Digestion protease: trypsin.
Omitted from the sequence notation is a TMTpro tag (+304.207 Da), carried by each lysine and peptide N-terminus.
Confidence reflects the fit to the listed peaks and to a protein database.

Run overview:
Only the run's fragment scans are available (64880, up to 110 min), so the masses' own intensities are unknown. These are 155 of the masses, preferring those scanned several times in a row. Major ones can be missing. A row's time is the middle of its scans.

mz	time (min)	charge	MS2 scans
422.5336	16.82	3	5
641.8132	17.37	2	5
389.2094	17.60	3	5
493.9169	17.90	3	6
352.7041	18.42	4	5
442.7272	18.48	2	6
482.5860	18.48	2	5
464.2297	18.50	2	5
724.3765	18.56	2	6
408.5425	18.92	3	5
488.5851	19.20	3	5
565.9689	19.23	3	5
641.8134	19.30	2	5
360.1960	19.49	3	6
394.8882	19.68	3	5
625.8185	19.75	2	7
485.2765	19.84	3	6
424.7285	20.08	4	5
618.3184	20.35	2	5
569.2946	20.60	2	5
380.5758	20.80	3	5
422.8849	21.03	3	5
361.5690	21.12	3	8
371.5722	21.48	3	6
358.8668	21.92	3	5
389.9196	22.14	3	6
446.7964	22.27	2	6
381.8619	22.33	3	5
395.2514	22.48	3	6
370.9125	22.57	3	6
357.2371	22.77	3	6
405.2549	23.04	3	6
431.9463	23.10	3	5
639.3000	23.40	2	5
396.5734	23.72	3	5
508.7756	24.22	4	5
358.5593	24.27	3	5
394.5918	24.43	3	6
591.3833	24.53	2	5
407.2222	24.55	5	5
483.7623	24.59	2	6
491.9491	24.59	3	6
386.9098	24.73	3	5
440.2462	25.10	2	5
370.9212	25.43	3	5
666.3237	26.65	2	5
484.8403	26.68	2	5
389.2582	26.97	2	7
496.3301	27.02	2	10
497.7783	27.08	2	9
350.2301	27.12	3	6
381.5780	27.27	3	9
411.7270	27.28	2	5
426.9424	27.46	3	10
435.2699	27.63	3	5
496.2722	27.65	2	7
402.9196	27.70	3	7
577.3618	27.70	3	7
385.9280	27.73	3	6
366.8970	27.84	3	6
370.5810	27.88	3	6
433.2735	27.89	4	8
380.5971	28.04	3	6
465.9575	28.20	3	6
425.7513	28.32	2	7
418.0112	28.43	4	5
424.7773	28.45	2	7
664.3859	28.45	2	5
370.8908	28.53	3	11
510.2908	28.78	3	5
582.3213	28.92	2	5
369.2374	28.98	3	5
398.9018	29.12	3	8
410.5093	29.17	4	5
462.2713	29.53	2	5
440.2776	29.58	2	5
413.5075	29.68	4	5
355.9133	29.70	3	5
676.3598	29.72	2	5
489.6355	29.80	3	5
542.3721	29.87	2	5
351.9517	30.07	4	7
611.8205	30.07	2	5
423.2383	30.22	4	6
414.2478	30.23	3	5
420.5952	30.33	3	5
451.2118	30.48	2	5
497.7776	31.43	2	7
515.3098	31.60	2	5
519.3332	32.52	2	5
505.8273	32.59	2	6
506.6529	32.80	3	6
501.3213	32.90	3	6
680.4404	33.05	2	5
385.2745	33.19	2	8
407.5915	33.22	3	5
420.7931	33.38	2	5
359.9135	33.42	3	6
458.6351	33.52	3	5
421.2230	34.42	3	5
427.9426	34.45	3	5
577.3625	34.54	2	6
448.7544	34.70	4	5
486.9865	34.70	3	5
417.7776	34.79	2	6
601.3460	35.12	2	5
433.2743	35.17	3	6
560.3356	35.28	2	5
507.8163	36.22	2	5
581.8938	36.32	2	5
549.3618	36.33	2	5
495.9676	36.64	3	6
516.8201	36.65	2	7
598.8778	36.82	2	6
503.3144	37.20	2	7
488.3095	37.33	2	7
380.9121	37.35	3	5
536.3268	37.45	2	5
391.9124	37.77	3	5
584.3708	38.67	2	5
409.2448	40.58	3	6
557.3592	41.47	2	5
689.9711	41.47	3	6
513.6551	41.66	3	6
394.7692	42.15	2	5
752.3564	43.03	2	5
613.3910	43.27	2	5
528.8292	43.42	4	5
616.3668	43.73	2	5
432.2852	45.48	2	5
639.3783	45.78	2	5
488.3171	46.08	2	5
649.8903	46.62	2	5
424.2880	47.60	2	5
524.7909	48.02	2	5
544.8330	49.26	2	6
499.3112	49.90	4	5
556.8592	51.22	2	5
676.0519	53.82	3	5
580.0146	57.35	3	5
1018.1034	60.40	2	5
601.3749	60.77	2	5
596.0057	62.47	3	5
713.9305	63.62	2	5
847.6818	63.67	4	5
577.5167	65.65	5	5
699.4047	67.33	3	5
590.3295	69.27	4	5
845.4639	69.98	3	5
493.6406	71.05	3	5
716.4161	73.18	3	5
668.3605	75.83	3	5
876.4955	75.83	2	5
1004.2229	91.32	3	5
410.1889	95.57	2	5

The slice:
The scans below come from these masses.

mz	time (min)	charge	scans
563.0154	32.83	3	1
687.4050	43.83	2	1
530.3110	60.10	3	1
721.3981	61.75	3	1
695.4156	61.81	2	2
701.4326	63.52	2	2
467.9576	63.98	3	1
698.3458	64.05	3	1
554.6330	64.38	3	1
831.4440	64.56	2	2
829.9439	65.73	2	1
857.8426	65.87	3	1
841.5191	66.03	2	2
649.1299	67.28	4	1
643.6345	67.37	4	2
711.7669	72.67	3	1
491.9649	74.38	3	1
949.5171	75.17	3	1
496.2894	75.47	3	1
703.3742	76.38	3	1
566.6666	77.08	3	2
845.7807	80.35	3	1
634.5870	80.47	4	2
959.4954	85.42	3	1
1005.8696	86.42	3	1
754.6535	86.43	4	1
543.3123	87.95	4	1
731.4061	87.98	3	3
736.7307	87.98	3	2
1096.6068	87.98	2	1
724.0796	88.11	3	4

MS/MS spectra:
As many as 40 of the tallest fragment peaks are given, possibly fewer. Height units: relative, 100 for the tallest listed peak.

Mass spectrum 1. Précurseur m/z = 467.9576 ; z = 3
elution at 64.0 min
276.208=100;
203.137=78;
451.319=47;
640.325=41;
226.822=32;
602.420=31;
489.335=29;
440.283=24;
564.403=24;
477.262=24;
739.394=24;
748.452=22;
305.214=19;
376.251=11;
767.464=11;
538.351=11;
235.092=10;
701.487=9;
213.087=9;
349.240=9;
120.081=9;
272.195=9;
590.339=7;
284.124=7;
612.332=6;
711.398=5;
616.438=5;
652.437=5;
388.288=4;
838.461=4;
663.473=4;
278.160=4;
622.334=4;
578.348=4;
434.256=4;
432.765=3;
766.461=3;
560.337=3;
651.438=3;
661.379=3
Likeliest peptide: GDYVVLK, probability 0.95
Interpreted peaks: 305.214 -> whole tag | 451.319 -> y1 | 477.262 -> b2 | 564.403 -> y2 | 612.332 -> a3 | 640.325 -> b3 | 663.473 -> y3 | 711.398 -> a4 | 739.394 -> b4 | 838.461 -> b5

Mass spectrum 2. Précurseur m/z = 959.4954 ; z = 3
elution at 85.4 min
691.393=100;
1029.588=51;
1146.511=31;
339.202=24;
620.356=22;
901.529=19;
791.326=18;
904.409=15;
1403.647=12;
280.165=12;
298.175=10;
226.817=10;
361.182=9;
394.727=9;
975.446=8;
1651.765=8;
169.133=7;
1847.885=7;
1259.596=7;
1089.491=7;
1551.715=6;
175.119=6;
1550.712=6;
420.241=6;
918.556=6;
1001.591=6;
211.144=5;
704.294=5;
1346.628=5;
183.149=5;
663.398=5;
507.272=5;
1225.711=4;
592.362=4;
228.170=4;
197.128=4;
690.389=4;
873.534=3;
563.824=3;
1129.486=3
Likeliest peptide: DSLAPLQPVTFGSLGNALSNNDADR, probability 0.99
Interpreted peaks: 169.133 -> internal PV-CO | 175.119 -> y1 | 183.149 -> internal PL-CO | 197.128 -> internal PV | 211.144 -> internal PL | 280.165 -> internal PVT-H2O | 298.175 -> internal PVT | 339.202 -> internal PLQ | 361.182 -> y3 | 420.241 -> b1 | 507.272 -> b2 | 592.362 -> a3 | 620.356 -> b3 | 663.398 -> a4 | 691.393 -> b4 | 704.294 -> y6 | 791.326 -> y7 | 873.534 -> a6 | 901.529 -> b6 | 904.409 -> y8 | 975.446 -> y9 | 1001.591 -> a7 | 1029.588 -> b7 | 1089.491 -> y10 | 1129.486 -> y11-NH3 | 1146.511 -> y11 | 1225.711 -> b9 | 1259.596 -> y12 | 1346.628 -> y13 | 1403.647 -> y14 | 1550.712 -> y15 | 1551.715 -> y15 M+1 | 1651.765 -> y16 | 1847.885 -> y18

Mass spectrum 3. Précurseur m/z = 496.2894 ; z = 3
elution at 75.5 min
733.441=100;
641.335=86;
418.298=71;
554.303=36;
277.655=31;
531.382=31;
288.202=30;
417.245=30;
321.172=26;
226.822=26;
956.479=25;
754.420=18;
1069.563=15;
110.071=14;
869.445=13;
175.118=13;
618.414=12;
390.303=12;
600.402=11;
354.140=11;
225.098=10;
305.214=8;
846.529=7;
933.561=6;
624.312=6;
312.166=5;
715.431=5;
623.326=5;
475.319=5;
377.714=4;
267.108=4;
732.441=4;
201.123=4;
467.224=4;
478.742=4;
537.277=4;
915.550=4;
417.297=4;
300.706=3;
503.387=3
Likeliest peptide: LLSDISHELR, probability 0.99
Interpreted peaks: 110.071 -> Imm-H | 175.118 -> y1 | 201.123 -> internal LS | 225.098 -> internal SH | 267.108 -> internal HE | 277.655 -> y4++ | 288.202 -> y2 | 305.214 -> whole tag | 312.166 -> y5-H2O++ | 321.172 -> y5++ | 354.140 -> internal SHE | 377.714 -> y6++ | 390.303 -> a1 | 417.245 -> y3 | 418.298 -> b1 | 467.224 -> internal ISHE | 478.742 -> y8++ | 503.387 -> a2 | 531.382 -> b2 | 537.277 -> y4-NH3 | 554.303 -> y4 | 600.402 -> b3-H2O | 618.414 -> b3 | 623.326 -> y5-H2O | 624.312 -> y5-NH3 | 641.335 -> y5 | 715.431 -> b4-H2O | 733.441 -> b4 | 754.420 -> y6 | 846.529 -> b5 | 869.445 -> y7 | 915.550 -> b6-H2O | 933.561 -> b6 | 956.479 -> y8 | 1069.563 -> y9

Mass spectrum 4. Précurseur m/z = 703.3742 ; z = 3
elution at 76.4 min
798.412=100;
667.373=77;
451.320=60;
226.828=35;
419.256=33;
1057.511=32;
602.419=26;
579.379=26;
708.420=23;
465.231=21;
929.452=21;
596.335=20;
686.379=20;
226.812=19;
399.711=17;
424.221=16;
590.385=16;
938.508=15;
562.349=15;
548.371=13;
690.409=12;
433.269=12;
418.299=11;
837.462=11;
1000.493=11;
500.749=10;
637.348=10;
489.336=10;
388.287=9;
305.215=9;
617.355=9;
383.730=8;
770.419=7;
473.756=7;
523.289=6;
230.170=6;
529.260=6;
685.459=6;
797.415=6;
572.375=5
Likeliest peptide: GAYAMMAGLTEEQK, probability 0.99
Interpreted peaks: 305.215 -> whole tag | 433.269 -> b2 | 451.320 -> y1 | 562.349 -> y2-NH3 | 579.379 -> y2 | 596.335 -> b3 | 667.373 -> b4 | 690.409 -> y3-H2O | 708.420 -> y3 | 770.419 -> a5 | 798.412 -> b5 | 837.462 -> y4 | 929.452 -> b6 | 938.508 -> y5 | 1000.493 -> b7 | 1057.511 -> b8

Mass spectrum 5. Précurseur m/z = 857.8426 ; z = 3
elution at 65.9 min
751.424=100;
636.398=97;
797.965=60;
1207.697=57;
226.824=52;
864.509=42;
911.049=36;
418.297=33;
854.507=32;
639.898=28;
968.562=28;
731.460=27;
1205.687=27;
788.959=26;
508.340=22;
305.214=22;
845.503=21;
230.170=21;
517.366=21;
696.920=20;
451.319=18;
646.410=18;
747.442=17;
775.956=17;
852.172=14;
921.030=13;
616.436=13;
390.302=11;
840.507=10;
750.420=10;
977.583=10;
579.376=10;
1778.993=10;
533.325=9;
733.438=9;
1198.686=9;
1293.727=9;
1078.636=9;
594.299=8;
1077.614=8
Likeliest peptide: IVVDKDNTTIIDGAGK, probability 0.99
Interpreted peaks: 305.214 -> whole tag | 390.302 -> a1 | 418.297 -> b1 | 451.319 -> y1 | 508.340 -> y2 | 517.366 -> b2 | 579.376 -> y3 | 616.436 -> b3 | 636.398 -> y4 | 639.898 -> b6++ | 696.920 -> b7++ | 731.460 -> b4 | 747.442 -> b8++ | 751.424 -> y5 | 788.959 -> b9-H2O++ | 797.965 -> b9++ | 845.503 -> b10-H2O++ | 852.172 -> precursor-NH3+++ | 854.507 -> b10++ | 864.509 -> y6 | 911.049 -> b11++ | 921.030 -> y12++ | 968.562 -> b12++ | 977.583 -> y7 | 1077.614 -> y15++ | 1078.636 -> y8 | 1293.727 -> y10

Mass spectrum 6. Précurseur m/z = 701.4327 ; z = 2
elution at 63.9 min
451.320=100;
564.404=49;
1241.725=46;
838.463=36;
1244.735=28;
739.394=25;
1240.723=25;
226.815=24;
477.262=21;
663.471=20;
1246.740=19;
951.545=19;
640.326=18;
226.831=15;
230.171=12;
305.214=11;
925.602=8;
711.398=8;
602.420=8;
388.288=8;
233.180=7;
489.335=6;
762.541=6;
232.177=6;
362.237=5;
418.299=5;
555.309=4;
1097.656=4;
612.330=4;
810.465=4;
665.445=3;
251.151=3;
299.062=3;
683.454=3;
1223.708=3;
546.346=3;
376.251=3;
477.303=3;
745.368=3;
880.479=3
The same neutral mass as scan 1, in a different charge state and at about the same time. Recurring here: scan 1's b2, b3, b4, b5, y1, y2 and y3.
Likeliest peptide: GDYVVLK, probability 0.99
Interpreted peaks: 305.214 -> whole tag | 362.237 -> b1 | 451.320 -> y1 | 477.262 -> b2 | 564.404 -> y2 | 612.330 -> a3 | 640.326 -> b3 | 663.471 -> y3 | 711.398 -> a4 | 739.394 -> b4 | 762.541 -> y4 | 810.465 -> a5 | 838.463 -> b5 | 925.602 -> y5 | 951.545 -> b6

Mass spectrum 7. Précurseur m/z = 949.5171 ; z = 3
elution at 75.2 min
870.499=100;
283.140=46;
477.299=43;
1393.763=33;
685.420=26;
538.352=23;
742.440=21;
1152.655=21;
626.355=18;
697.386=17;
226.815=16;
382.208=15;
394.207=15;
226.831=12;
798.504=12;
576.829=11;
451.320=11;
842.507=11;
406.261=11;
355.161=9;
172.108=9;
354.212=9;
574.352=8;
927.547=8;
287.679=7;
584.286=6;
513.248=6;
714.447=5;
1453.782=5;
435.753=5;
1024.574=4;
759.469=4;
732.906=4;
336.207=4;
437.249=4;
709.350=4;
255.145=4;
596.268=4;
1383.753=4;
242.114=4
Likeliest peptide: TAPPAQPGQVMAPGSPQELFSK, probability 0.99
Interpreted peaks: 242.114 -> internal PGS | 283.140 -> internal QPG | 355.161 -> internal PQE | 382.208 -> internal PGQV | 394.207 -> internal PPAQ | 406.261 -> b1 | 451.320 -> y1 | 477.299 -> b2 | 513.248 -> internal PGQVM | 538.352 -> y2 | 574.352 -> b3 | 576.829 -> y7++ | 584.286 -> internal PGQVMA | 596.268 -> internal PGSPQE | 685.420 -> y3 | 697.386 -> y10++ | 714.447 -> a5 | 732.906 -> y11++ | 742.440 -> b5 | 798.504 -> y4 | 842.507 -> a6 | 870.499 -> b6 | 927.547 -> y5 | 1024.574 -> b8 | 1393.763 -> y10 | 1453.782 -> b12

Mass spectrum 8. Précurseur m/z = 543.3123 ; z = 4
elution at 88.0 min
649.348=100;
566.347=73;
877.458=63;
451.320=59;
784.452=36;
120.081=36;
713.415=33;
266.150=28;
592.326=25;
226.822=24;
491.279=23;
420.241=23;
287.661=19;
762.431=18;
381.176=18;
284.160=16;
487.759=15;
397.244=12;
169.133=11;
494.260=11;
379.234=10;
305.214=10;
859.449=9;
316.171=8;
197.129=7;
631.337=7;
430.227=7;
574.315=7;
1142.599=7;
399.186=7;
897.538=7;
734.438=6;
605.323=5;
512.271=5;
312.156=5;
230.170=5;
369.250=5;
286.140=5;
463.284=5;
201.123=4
Likeliest peptide: DATGIDPVSLIAFDK, probability 0.99
Interpreted peaks: 120.081 -> Imm-F | 169.133 -> internal PV-CO | 197.129 -> internal PV | 201.123 -> internal SL | 266.150 -> internal PVS-H2O | 284.160 -> internal PVS | 286.140 -> internal GID | 305.214 -> whole tag | 312.156 -> internal DPV | 397.244 -> internal PVSL | 399.186 -> internal DPVS | 420.241 -> b1 | 451.320 -> y1 | 463.284 -> a2 | 491.279 -> b2 | 566.347 -> y2 | 574.315 -> b3-H2O | 592.326 -> b3 | 631.337 -> b4-H2O | 649.348 -> b4 | 713.415 -> y3 | 734.438 -> a5 | 762.431 -> b5 | 784.452 -> y4 | 859.449 -> b6-H2O | 877.458 -> b6 | 897.538 -> y5 | 1142.599 -> b9-H2O

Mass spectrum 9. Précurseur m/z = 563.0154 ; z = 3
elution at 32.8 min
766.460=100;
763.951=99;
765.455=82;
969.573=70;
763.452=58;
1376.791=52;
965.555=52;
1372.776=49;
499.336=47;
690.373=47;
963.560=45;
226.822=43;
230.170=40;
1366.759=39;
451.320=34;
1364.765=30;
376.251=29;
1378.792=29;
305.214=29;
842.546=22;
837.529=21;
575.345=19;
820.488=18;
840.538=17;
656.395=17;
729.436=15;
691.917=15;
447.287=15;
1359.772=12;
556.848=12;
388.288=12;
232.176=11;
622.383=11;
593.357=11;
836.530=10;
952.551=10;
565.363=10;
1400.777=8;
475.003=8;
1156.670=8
Likeliest peptide: AAQN[+0.9840]NKK, probability 0.98
Interpreted peaks: 305.214 -> whole tag | 376.251 -> b1 | 447.287 -> b2 | 451.320 -> y1 | 499.336 -> y3++ | 556.848 -> y4++ | 575.345 -> b3 | 656.395 -> y6++ | 690.373 -> b4

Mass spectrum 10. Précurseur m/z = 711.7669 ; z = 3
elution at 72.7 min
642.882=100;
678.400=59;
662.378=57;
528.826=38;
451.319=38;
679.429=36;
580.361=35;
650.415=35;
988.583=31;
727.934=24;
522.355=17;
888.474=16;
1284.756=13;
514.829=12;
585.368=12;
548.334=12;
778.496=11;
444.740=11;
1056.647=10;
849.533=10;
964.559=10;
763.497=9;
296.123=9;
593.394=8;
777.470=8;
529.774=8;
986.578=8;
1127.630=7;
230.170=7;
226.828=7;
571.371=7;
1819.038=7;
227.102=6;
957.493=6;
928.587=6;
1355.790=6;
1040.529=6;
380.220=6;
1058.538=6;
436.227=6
Likeliest peptide: RPVSLAQIDAVVEK, probability 0.99
Interpreted peaks: 451.319 -> y1 | 528.826 -> b7++ | 580.361 -> y2 | 585.368 -> b8++ | 642.882 -> b9++ | 678.400 -> b10++ | 679.429 -> y3 | 727.934 -> b11++ | 777.470 -> b12++ | 778.496 -> y4 | 849.533 -> y5 | 928.587 -> b6 | 964.559 -> y6 | 1056.647 -> b7 | 1284.756 -> b9 | 1355.790 -> b10

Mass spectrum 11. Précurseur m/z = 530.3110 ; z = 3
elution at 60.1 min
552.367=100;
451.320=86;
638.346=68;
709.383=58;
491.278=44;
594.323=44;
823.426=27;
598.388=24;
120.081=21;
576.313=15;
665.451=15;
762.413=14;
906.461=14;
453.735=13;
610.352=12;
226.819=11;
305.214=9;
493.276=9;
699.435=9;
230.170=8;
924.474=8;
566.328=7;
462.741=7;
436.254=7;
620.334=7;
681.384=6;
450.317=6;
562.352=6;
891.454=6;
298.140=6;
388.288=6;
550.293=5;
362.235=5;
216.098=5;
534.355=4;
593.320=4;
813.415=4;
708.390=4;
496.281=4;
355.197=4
Likeliest peptide: GEFANTLTK, probability 0.99
Interpreted peaks: 120.081 -> Imm-F | 216.098 -> internal NT | 305.214 -> whole tag | 362.235 -> b1 | 451.320 -> y1 | 491.278 -> b2 | 534.355 -> y2-H2O | 552.367 -> y2 | 610.352 -> a3 | 620.334 -> b3-H2O | 638.346 -> b3 | 665.451 -> y3 | 681.384 -> a4 | 709.383 -> b4 | 823.426 -> b5 | 906.461 -> b6-H2O | 924.474 -> b6
Another precursor seems to contribute: MGTPAETFK, charge 3, m/z 530.63; its peaks: 493.276 -> b2 | 594.323 -> b3 | 598.388 -> y2 | 699.435 -> y3 | 762.413 -> b5 | 891.454 -> b6

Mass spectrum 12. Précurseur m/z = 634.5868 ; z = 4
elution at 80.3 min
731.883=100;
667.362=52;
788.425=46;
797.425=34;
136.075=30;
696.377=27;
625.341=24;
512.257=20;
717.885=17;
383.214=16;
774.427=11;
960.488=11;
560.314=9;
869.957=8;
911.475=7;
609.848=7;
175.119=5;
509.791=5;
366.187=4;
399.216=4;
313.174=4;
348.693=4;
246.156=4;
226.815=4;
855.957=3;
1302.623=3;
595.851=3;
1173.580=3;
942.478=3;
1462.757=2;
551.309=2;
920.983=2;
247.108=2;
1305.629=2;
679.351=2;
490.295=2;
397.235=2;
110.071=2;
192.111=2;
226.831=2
Likeliest peptide: NAFRPQTVDELYTALEHAR, probability 0.99
Interpreted peaks: 110.071 -> Imm-H | 136.075 -> Imm-Y | 175.119 -> y1 | 192.111 -> y3++ | 246.156 -> y2 | 313.174 -> y5++ | 348.693 -> y6++ | 366.187 -> y3-NH3 | 383.214 -> y3 | 397.235 -> b4++ | 399.216 -> y7++ | 490.295 -> b2 | 509.791 -> b6++ | 512.257 -> y4 | 551.309 -> b7-H2O++ | 560.314 -> b7++ | 609.848 -> b8++ | 625.341 -> y5 | 667.362 -> b9++ | 679.351 -> y6-NH3 | 696.377 -> y6 | 731.883 -> b10++ | 788.425 -> b11++ | 797.425 -> y7 | 869.957 -> b12++ | 911.475 -> b13-H2O++ | 942.478 -> y8-H2O | 960.488 -> y8 | 1462.757 -> b10

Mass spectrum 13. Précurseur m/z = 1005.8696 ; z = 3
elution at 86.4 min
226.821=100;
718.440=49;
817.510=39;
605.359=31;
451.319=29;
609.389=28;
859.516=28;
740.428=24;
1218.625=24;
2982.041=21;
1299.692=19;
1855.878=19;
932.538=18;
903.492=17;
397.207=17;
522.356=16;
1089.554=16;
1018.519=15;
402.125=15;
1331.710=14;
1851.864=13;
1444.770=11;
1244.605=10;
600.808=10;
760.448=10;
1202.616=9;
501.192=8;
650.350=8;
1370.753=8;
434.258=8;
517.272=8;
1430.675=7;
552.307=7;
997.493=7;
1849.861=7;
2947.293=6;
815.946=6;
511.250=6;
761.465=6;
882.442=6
Likeliest peptide: NSVLVDNGDLIQGSPLADYMSAK, probability 0.99
Interpreted peaks: 397.207 -> internal PLAD | 402.125 -> internal DNGD | 451.319 -> y1 | 522.356 -> y2 | 605.359 -> b3 | 609.389 -> y3 | 650.350 -> y9++ | 718.440 -> b4 | 740.428 -> y4 | 817.510 -> b5 | 903.492 -> y5 | 932.538 -> b6 | 1018.519 -> y6 | 1089.554 -> y7 | 1218.625 -> b9 | 1299.692 -> y9 | 1331.710 -> b10

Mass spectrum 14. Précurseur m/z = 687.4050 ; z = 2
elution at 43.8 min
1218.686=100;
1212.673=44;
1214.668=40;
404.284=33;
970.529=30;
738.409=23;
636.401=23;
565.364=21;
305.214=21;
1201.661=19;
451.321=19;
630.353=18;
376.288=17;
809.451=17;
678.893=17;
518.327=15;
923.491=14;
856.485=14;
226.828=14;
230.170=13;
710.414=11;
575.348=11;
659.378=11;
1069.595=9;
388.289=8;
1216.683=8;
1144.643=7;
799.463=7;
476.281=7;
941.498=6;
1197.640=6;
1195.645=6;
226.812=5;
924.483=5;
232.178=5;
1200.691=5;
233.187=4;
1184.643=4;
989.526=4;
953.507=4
Likeliest peptide: VNGYANK, probability 0.99
Interpreted peaks: 305.214 -> whole tag | 376.288 -> a1 | 404.284 -> b1 | 451.321 -> y1 | 518.327 -> b2 | 565.364 -> y2 | 575.348 -> b3 | 636.401 -> y3 | 678.893 -> precursor-NH3++ | 710.414 -> a4 | 738.409 -> b4 | 799.463 -> y4 | 809.451 -> b5 | 856.485 -> y5 | 923.491 -> b6 | 953.507 -> y6-NH3 | 970.529 -> y6

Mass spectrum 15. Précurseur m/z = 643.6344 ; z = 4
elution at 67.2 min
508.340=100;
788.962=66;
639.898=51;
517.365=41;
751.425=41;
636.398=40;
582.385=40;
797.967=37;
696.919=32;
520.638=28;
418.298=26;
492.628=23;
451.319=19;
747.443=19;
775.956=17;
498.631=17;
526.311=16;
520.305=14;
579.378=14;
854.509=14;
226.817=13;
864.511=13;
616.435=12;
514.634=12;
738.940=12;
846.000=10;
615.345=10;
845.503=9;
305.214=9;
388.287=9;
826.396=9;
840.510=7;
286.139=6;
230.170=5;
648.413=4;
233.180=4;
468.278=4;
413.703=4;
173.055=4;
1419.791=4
The same neutral mass as scan 5, in a different charge state. Shared peaks include scan 5's b9++, b10++, y1, y2, y3, y4, y5 and y6.
Likeliest peptide: IVVDKDNTTIIDGAGK, probability 0.99
Interpreted peaks: 173.055 -> internal DG | 286.139 -> internal IDG | 305.214 -> whole tag | 418.298 -> b1 | 451.319 -> y1 | 508.340 -> y2 | 517.365 -> b2 | 579.378 -> y3 | 582.385 -> b5++ | 616.435 -> b3 | 636.398 -> y4 | 639.898 -> b6++ | 696.919 -> b7++ | 747.443 -> b8++ | 751.425 -> y5 | 788.962 -> b9-H2O++ | 797.967 -> b9++ | 845.503 -> b10-H2O++ | 846.000 -> b10-NH3++ | 854.509 -> b10++ | 864.511 -> y6

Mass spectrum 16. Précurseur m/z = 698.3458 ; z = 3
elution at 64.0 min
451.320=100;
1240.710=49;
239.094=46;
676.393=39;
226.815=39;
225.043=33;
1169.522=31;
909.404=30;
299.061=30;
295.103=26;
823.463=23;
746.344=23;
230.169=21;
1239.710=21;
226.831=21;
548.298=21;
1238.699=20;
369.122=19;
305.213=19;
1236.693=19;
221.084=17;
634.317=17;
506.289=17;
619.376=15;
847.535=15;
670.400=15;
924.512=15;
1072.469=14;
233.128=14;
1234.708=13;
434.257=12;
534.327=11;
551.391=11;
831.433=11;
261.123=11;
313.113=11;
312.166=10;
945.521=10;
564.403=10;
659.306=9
Likeliest peptide: NSLGFTPYYSSQ[+0.9840]NPGR, probability 0.55 / NSLGFTPYYSSQN[+0.9840]PGR, probability 0.40
These differ only in where the modification sits.
Interpreted peaks (top candidate): 305.213 -> whole tag | 312.166 -> y3-NH3 | 506.289 -> b2 | 619.376 -> b3 | 659.306 -> y6 | 676.393 -> b4 | 746.344 -> y7 | 823.463 -> b5 | 909.404 -> y8 | 924.512 -> b6 | 1072.469 -> y9 | 1169.522 -> y10

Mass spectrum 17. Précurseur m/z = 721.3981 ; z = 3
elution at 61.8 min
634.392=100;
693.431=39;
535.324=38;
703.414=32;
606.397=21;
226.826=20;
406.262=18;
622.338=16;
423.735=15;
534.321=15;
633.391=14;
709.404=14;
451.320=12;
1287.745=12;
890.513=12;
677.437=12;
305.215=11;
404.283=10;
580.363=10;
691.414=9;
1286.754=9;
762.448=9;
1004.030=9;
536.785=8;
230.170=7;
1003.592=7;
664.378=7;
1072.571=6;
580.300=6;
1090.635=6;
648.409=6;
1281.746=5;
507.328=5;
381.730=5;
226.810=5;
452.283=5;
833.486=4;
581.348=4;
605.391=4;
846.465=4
Likeliest peptide: VMLNAGLSPEHEEK, probability 0.99
Interpreted peaks: 305.215 -> whole tag | 404.283 -> b1 | 423.735 -> y4++ | 451.320 -> y1 | 507.328 -> a2 | 535.324 -> b2 | 536.785 -> y6++ | 580.300 -> y7++ | 580.363 -> y2 | 648.409 -> b3 | 709.404 -> y3 | 762.448 -> b4 | 833.486 -> b5 | 846.465 -> y4 | 890.513 -> b6 | 1003.592 -> b7 | 1072.571 -> y6 | 1090.635 -> b8

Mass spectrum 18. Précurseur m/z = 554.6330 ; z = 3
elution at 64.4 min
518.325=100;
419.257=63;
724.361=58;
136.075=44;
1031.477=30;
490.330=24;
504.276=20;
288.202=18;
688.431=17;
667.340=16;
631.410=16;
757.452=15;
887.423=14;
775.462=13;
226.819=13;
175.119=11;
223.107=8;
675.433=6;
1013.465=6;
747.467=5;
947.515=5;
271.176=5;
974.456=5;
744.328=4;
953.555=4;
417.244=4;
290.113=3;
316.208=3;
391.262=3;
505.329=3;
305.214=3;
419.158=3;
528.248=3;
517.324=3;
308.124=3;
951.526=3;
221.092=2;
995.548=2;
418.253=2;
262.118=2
Likeliest peptide: NVLGSYGYSEIR, probability 0.99
Interpreted peaks: 136.075 -> Imm-Y | 175.119 -> y1 | 221.092 -> internal YG | 271.176 -> y2-NH3 | 288.202 -> y2 | 290.113 -> internal GSY-H2O | 305.214 -> whole tag | 308.124 -> internal GSY | 391.262 -> a1 | 417.244 -> y3 | 419.257 -> b1 | 490.330 -> a2 | 504.276 -> y4 | 518.325 -> b2 | 631.410 -> b3 | 667.340 -> y5 | 688.431 -> b4 | 724.361 -> y6 | 747.467 -> a5 | 757.452 -> b5-H2O | 775.462 -> b5 | 887.423 -> y7 | 974.456 -> y8 | 995.548 -> b7 | 1013.465 -> y9-H2O | 1031.477 -> y9

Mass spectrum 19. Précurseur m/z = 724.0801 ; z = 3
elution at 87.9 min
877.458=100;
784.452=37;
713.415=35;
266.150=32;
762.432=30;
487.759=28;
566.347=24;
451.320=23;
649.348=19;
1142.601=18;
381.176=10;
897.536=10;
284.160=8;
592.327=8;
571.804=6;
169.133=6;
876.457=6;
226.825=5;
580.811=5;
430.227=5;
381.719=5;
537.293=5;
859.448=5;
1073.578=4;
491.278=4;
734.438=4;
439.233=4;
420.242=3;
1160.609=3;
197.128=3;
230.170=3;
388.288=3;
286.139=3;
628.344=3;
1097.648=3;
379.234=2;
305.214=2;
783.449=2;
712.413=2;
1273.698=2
Same neutral mass as scan 8, in a different charge state and at about the same time. Shared peaks include that scan's b4, b5, b6, y1, y2, y3, y4 and y5.
Likeliest peptide: DATGIDPVSLIAFDK, probability 0.99
Interpreted peaks: 169.133 -> internal PV-CO | 197.128 -> internal PV | 266.150 -> internal PVS-H2O | 284.160 -> internal PVS | 286.139 -> internal GID | 305.214 -> whole tag | 420.242 -> b1 | 451.320 -> y1 | 491.278 -> b2 | 566.347 -> y2 | 592.327 -> b3 | 649.348 -> b4 | 713.415 -> y3 | 734.438 -> a5 | 762.432 -> b5 | 784.452 -> y4 | 859.448 -> b6-H2O | 877.458 -> b6 | 897.536 -> y5 | 1073.578 -> b8 | 1097.648 -> y7 | 1142.601 -> b9-H2O | 1160.609 -> b9 | 1273.698 -> b10

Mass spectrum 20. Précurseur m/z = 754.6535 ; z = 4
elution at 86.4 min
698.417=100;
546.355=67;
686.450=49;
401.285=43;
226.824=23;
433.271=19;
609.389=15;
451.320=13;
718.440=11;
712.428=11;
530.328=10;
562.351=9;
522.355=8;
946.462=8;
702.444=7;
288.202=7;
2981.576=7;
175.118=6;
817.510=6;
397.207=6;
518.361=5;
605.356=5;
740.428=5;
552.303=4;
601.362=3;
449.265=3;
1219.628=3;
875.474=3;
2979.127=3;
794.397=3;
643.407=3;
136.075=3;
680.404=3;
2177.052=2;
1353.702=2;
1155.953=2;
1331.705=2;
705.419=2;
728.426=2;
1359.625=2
Same neutral mass as scan 13, at another charge and at about the same time. Recurring here: scan 13's b3, b4, b5, b10, y1, y2, y3 and y4.
Likeliest peptide: NSVLVDNGDLIQGSPLADYMSAK, probability 0.90
Interpreted peaks: 136.075 -> Imm-Y | 451.320 -> y1 | 522.355 -> y2 | 605.356 -> b3 | 609.389 -> y3 | 718.440 -> b4 | 740.428 -> y4 | 817.510 -> b5 | 1331.705 -> b10

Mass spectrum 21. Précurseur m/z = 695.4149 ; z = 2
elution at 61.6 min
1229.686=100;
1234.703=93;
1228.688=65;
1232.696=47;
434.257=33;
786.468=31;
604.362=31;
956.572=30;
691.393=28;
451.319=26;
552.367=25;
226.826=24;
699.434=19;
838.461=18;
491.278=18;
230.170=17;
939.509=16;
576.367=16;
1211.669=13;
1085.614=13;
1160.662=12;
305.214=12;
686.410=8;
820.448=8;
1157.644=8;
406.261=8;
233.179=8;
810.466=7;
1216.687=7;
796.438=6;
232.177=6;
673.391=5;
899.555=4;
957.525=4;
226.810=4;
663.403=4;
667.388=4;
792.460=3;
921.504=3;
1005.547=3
Likeliest peptide: EGLSFTK, probability 0.99
Interpreted peaks: 305.214 -> whole tag | 406.261 -> a1 | 434.257 -> b1 | 451.319 -> y1 | 491.278 -> b2 | 552.367 -> y2 | 576.367 -> a3 | 604.362 -> b3 | 663.403 -> a4 | 686.410 -> precursor-H2O++ | 691.393 -> b4 | 699.434 -> y3 | 786.468 -> y4 | 810.466 -> a5 | 820.448 -> b5-H2O | 838.461 -> b5 | 899.555 -> y5 | 921.504 -> b6-H2O | 939.509 -> b6 | 956.572 -> y6

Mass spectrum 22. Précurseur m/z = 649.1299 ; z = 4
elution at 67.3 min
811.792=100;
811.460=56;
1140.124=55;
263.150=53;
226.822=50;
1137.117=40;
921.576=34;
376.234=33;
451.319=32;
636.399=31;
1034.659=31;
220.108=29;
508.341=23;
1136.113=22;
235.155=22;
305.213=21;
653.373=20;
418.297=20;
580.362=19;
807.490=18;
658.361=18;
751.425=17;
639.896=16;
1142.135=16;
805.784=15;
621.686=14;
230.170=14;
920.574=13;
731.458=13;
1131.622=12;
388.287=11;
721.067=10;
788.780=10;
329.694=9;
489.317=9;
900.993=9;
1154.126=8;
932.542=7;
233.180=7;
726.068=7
Likeliest peptide: IVVDKDNTTIIDGAGK + a sodium ion in place of a proton (+21.982 Da) (site open), probability 0.40 / something else, probability 0.60
Interpreted peaks: 305.213 -> whole tag | 418.297 -> b1 | 451.319 -> y1 | 508.341 -> y2 | 621.686 -> y12+++ | 636.399 -> y4 | 639.896 -> b6++ | 658.361 -> y10++ | 726.068 -> y15+++ | 731.458 -> b4

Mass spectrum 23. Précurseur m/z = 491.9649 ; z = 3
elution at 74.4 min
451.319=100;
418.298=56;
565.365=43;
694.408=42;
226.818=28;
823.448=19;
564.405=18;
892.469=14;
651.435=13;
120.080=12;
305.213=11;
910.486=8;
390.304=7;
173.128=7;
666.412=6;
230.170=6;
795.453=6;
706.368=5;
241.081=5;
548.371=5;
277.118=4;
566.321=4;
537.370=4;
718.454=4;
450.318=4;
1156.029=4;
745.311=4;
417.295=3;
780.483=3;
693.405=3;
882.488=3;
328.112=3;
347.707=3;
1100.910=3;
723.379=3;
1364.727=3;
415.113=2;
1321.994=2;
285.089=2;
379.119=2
Likeliest peptide: LFEESLK, probability 0.99
Interpreted peaks: 120.080 -> Imm-F | 277.118 -> internal FE | 305.213 -> whole tag | 390.304 -> a1 | 418.298 -> b1 | 451.319 -> y1 | 537.370 -> a2 | 564.405 -> y2 | 565.365 -> b2 | 651.435 -> y3 | 666.412 -> a3 | 694.408 -> b3 | 780.483 -> y4 | 795.453 -> a4 | 823.448 -> b4 | 882.488 -> a5 | 892.469 -> b5-H2O | 910.486 -> b5

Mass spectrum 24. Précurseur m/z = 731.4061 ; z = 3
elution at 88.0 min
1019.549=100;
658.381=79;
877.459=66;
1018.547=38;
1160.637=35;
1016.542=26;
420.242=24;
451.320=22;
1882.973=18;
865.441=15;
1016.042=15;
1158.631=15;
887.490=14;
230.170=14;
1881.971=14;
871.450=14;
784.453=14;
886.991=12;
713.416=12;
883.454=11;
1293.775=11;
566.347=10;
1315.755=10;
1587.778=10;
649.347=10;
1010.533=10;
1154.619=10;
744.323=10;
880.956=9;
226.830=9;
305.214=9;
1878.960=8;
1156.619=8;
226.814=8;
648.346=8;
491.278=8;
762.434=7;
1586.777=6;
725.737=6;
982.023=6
Likeliest peptide: unidentified

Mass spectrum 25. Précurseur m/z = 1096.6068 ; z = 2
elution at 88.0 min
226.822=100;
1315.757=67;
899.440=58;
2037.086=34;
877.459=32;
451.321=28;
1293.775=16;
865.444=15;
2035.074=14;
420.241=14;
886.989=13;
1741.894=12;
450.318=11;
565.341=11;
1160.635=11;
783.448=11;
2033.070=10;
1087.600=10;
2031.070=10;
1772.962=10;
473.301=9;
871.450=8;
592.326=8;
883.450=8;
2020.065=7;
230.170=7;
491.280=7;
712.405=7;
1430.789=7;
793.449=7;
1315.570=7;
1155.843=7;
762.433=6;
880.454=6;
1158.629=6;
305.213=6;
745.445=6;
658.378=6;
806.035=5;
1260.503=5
Against scan 8, this peptide measures about 21.98 Da heavier. Recurring here: that scan's b1, b2, b3, b5, b6 and y1.
Likeliest peptide: DATGIDPVSLIAFDK with a sodium ion in place of a proton (+21.982 Da) (unlocalised), probability 0.90
Interpreted peaks: 305.213 -> whole tag | 420.241 -> b1 | 451.321 -> y1 | 491.280 -> b2 | 592.326 -> b3 | 658.378 -> y9++ | 762.433 -> b5 | 877.459 -> b6 | 886.989 -> y14++ | 1087.600 -> precursor-H2O++ | 1315.757 -> y9 | 1430.789 -> y10 | 1741.894 -> b14 | 1772.962 -> y14

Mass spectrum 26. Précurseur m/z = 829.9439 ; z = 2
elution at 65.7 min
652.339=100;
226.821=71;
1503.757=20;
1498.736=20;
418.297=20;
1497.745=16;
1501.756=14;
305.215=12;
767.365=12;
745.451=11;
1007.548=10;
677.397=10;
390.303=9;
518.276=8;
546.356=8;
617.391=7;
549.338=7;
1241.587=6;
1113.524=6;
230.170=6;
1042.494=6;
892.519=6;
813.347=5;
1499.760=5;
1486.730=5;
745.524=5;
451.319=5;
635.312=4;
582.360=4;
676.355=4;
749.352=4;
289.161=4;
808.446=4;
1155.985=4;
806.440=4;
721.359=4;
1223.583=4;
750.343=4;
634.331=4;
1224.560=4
Likeliest peptide: LQAGAFN[+0.9840]YSLNR, probability 0.99
Interpreted peaks: 289.161 -> y2 | 305.215 -> whole tag | 390.303 -> a1 | 418.297 -> b1 | 546.356 -> b2 | 617.391 -> b3 | 634.331 -> y5-H2O | 635.312 -> y5-NH3 | 652.339 -> y5 | 745.451 -> b5 | 749.352 -> y6-H2O | 750.343 -> y6-NH3 | 767.365 -> y6 | 892.519 -> b6 | 1007.548 -> b7 | 1042.494 -> y9 | 1113.524 -> y10 | 1223.583 -> y11-H2O | 1224.560 -> y11-NH3 | 1241.587 -> y11

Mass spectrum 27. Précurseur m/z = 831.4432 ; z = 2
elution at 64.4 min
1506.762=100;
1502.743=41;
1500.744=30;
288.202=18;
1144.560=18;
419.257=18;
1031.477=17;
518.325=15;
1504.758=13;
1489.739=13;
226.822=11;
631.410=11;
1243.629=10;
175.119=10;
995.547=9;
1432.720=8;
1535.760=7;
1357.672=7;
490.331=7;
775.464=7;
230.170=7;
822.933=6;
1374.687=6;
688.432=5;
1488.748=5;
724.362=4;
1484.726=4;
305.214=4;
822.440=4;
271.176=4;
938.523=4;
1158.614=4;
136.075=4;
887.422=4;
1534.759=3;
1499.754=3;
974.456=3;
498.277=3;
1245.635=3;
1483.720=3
Same neutral mass as scan 18, at another charge and at about the same time. Shared peaks include that scan's b5, b7, y1, y2, y6, y7, y8 and y9.
Likeliest peptide: NVLGSYGYSEIR, probability 0.99
Interpreted peaks: 136.075 -> Imm-Y | 175.119 -> y1 | 271.176 -> y2-NH3 | 288.202 -> y2 | 305.214 -> whole tag | 419.257 -> b1 | 490.331 -> a2 | 518.325 -> b2 | 631.410 -> b3 | 688.432 -> b4 | 724.362 -> y6 | 775.464 -> b5 | 822.440 -> precursor-H2O++ | 822.933 -> precursor-NH3++ | 887.422 -> y7 | 938.523 -> b6 | 974.456 -> y8 | 995.547 -> b7 | 1031.477 -> y9 | 1144.560 -> y10 | 1158.614 -> b8 | 1243.629 -> y11 | 1245.635 -> b9 | 1374.687 -> b10

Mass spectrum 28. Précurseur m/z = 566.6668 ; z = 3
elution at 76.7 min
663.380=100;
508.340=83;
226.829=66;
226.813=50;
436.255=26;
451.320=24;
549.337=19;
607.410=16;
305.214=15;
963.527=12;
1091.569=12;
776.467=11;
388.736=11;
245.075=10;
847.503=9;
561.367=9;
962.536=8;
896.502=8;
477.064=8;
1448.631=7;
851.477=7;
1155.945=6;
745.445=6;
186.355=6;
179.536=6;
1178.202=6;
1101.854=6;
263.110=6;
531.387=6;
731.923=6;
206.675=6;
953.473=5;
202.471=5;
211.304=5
Likeliest peptide: MLNLADEVGK, probability 0.90
Interpreted peaks: 245.075 -> internal DE | 305.214 -> whole tag | 436.255 -> b1 | 451.320 -> y1 | 508.340 -> y2 | 549.337 -> b2 | 607.410 -> y3 | 663.380 -> b3 | 776.467 -> b4 | 847.503 -> b5 | 851.477 -> y5 | 962.536 -> b6 | 1091.569 -> b7

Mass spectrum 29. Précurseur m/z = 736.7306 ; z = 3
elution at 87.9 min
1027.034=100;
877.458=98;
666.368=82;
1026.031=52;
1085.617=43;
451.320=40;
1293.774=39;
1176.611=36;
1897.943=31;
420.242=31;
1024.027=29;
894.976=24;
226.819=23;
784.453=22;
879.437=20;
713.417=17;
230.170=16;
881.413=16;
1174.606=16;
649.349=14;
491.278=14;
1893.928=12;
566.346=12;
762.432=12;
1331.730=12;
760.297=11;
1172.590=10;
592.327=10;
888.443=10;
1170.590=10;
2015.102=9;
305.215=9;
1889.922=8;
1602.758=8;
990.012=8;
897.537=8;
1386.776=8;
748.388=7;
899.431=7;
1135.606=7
Likeliest peptide: unassigned

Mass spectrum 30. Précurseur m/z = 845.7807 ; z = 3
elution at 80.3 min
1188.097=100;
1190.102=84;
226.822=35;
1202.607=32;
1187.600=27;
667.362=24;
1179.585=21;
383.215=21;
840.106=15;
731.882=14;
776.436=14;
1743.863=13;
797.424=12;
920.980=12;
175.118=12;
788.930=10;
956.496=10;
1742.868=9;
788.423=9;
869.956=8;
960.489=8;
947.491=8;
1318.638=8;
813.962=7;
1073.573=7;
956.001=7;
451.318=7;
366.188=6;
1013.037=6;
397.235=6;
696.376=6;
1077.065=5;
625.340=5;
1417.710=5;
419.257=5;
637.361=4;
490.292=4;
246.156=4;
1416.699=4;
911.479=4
The same neutral mass as scan 12, at another charge and at about the same time. The peaks in common include scan 12's b12++, y1, y2, y3, y5, y6, y7 and y8.
Likeliest peptide: NAFRPQTVDELYTALEHAR, probability 0.99
Interpreted peaks: 175.118 -> y1 | 246.156 -> y2 | 366.188 -> y3-NH3 | 383.215 -> y3 | 397.235 -> b4++ | 419.257 -> b1 | 490.292 -> b2 | 625.340 -> y5 | 637.361 -> b3 | 667.362 -> b9++ | 696.376 -> y6 | 731.882 -> b10++ | 776.436 -> b4-NH3 | 788.423 -> b11++ | 788.930 -> b11++ M+1 | 797.424 -> y7 | 840.106 -> precursor-NH3+++ | 869.956 -> b12++ | 911.479 -> b13-H2O++ | 947.491 -> b14-NH3++ | 956.001 -> b14++ | 956.496 -> b14++ M+1 | 960.489 -> y8 | 1073.573 -> y9 | 1077.065 -> b16++ | 1202.607 -> y10 | 1416.699 -> y12 | 1417.710 -> y12 M+1 | 1742.868 -> y15 | 1743.863 -> y15 M+1

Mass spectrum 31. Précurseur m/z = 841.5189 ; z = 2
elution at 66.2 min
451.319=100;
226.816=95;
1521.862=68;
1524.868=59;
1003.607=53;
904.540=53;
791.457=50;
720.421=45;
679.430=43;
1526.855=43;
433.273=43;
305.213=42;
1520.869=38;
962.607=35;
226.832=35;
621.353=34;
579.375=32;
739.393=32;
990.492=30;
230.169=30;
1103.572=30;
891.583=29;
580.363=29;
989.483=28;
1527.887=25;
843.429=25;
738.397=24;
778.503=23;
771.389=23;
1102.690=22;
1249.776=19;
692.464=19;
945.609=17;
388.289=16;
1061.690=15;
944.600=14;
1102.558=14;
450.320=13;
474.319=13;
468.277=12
Likeliest peptide: QSTVALVVEK, probability 0.99
Interpreted peaks: 305.213 -> whole tag | 433.273 -> b1 | 451.319 -> y1 | 580.363 -> y2 | 621.353 -> b3 | 679.430 -> y3 | 720.421 -> b4 | 778.503 -> y4 | 791.457 -> b5 | 891.583 -> y5 | 904.540 -> b6 | 944.600 -> y6-H2O | 945.609 -> y6-H2O M+1 | 1003.607 -> b7 | 1061.690 -> y7 | 1102.690 -> b8 | 1249.776 -> y9

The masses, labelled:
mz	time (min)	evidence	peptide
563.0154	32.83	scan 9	AAQN[+0.9840]NKK
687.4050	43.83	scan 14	VNGYANK
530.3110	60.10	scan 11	GEFANTLTK
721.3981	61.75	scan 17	VMLNAGLSPEHEEK
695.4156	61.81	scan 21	EGLSFTK
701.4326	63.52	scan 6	GDYVVLK
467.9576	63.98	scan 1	GDYVVLK
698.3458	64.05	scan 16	NSLGFTPYYSSQ[+0.9840]NPGR (site uncertain)
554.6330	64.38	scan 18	NVLGSYGYSEIR
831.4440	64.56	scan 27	NVLGSYGYSEIR
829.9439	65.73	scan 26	LQAGAFN[+0.9840]YSLNR
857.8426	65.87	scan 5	IVVDKDNTTIIDGAGK
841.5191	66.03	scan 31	QSTVALVVEK
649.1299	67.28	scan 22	IVVDKDNTTIIDGAGK with a sodium ion in place of a proton (+21.982 Da) (unlocalised) (only a guess)
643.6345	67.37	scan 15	IVVDKDNTTIIDGAGK
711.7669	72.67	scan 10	RPVSLAQIDAVVEK
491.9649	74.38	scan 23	LFEESLK
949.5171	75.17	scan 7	TAPPAQPGQVMAPGSPQELFSK
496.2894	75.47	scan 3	LLSDISHELR
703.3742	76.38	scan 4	GAYAMMAGLTEEQK
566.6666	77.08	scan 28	MLNLADEVGK
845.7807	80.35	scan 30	NAFRPQTVDELYTALEHAR
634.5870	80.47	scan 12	NAFRPQTVDELYTALEHAR
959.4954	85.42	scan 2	DSLAPLQPVTFGSLGNALSNNDADR
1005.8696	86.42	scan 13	NSVLVDNGDLIQGSPLADYMSAK
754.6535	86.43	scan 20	NSVLVDNGDLIQGSPLADYMSAK
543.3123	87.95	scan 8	DATGIDPVSLIAFDK
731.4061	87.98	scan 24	unknown
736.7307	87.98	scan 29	unknown
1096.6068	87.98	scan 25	DATGIDPVSLIAFDK plus a sodium ion in place of a proton (+21.982 Da), site not determined
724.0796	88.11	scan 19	DATGIDPVSLIAFDK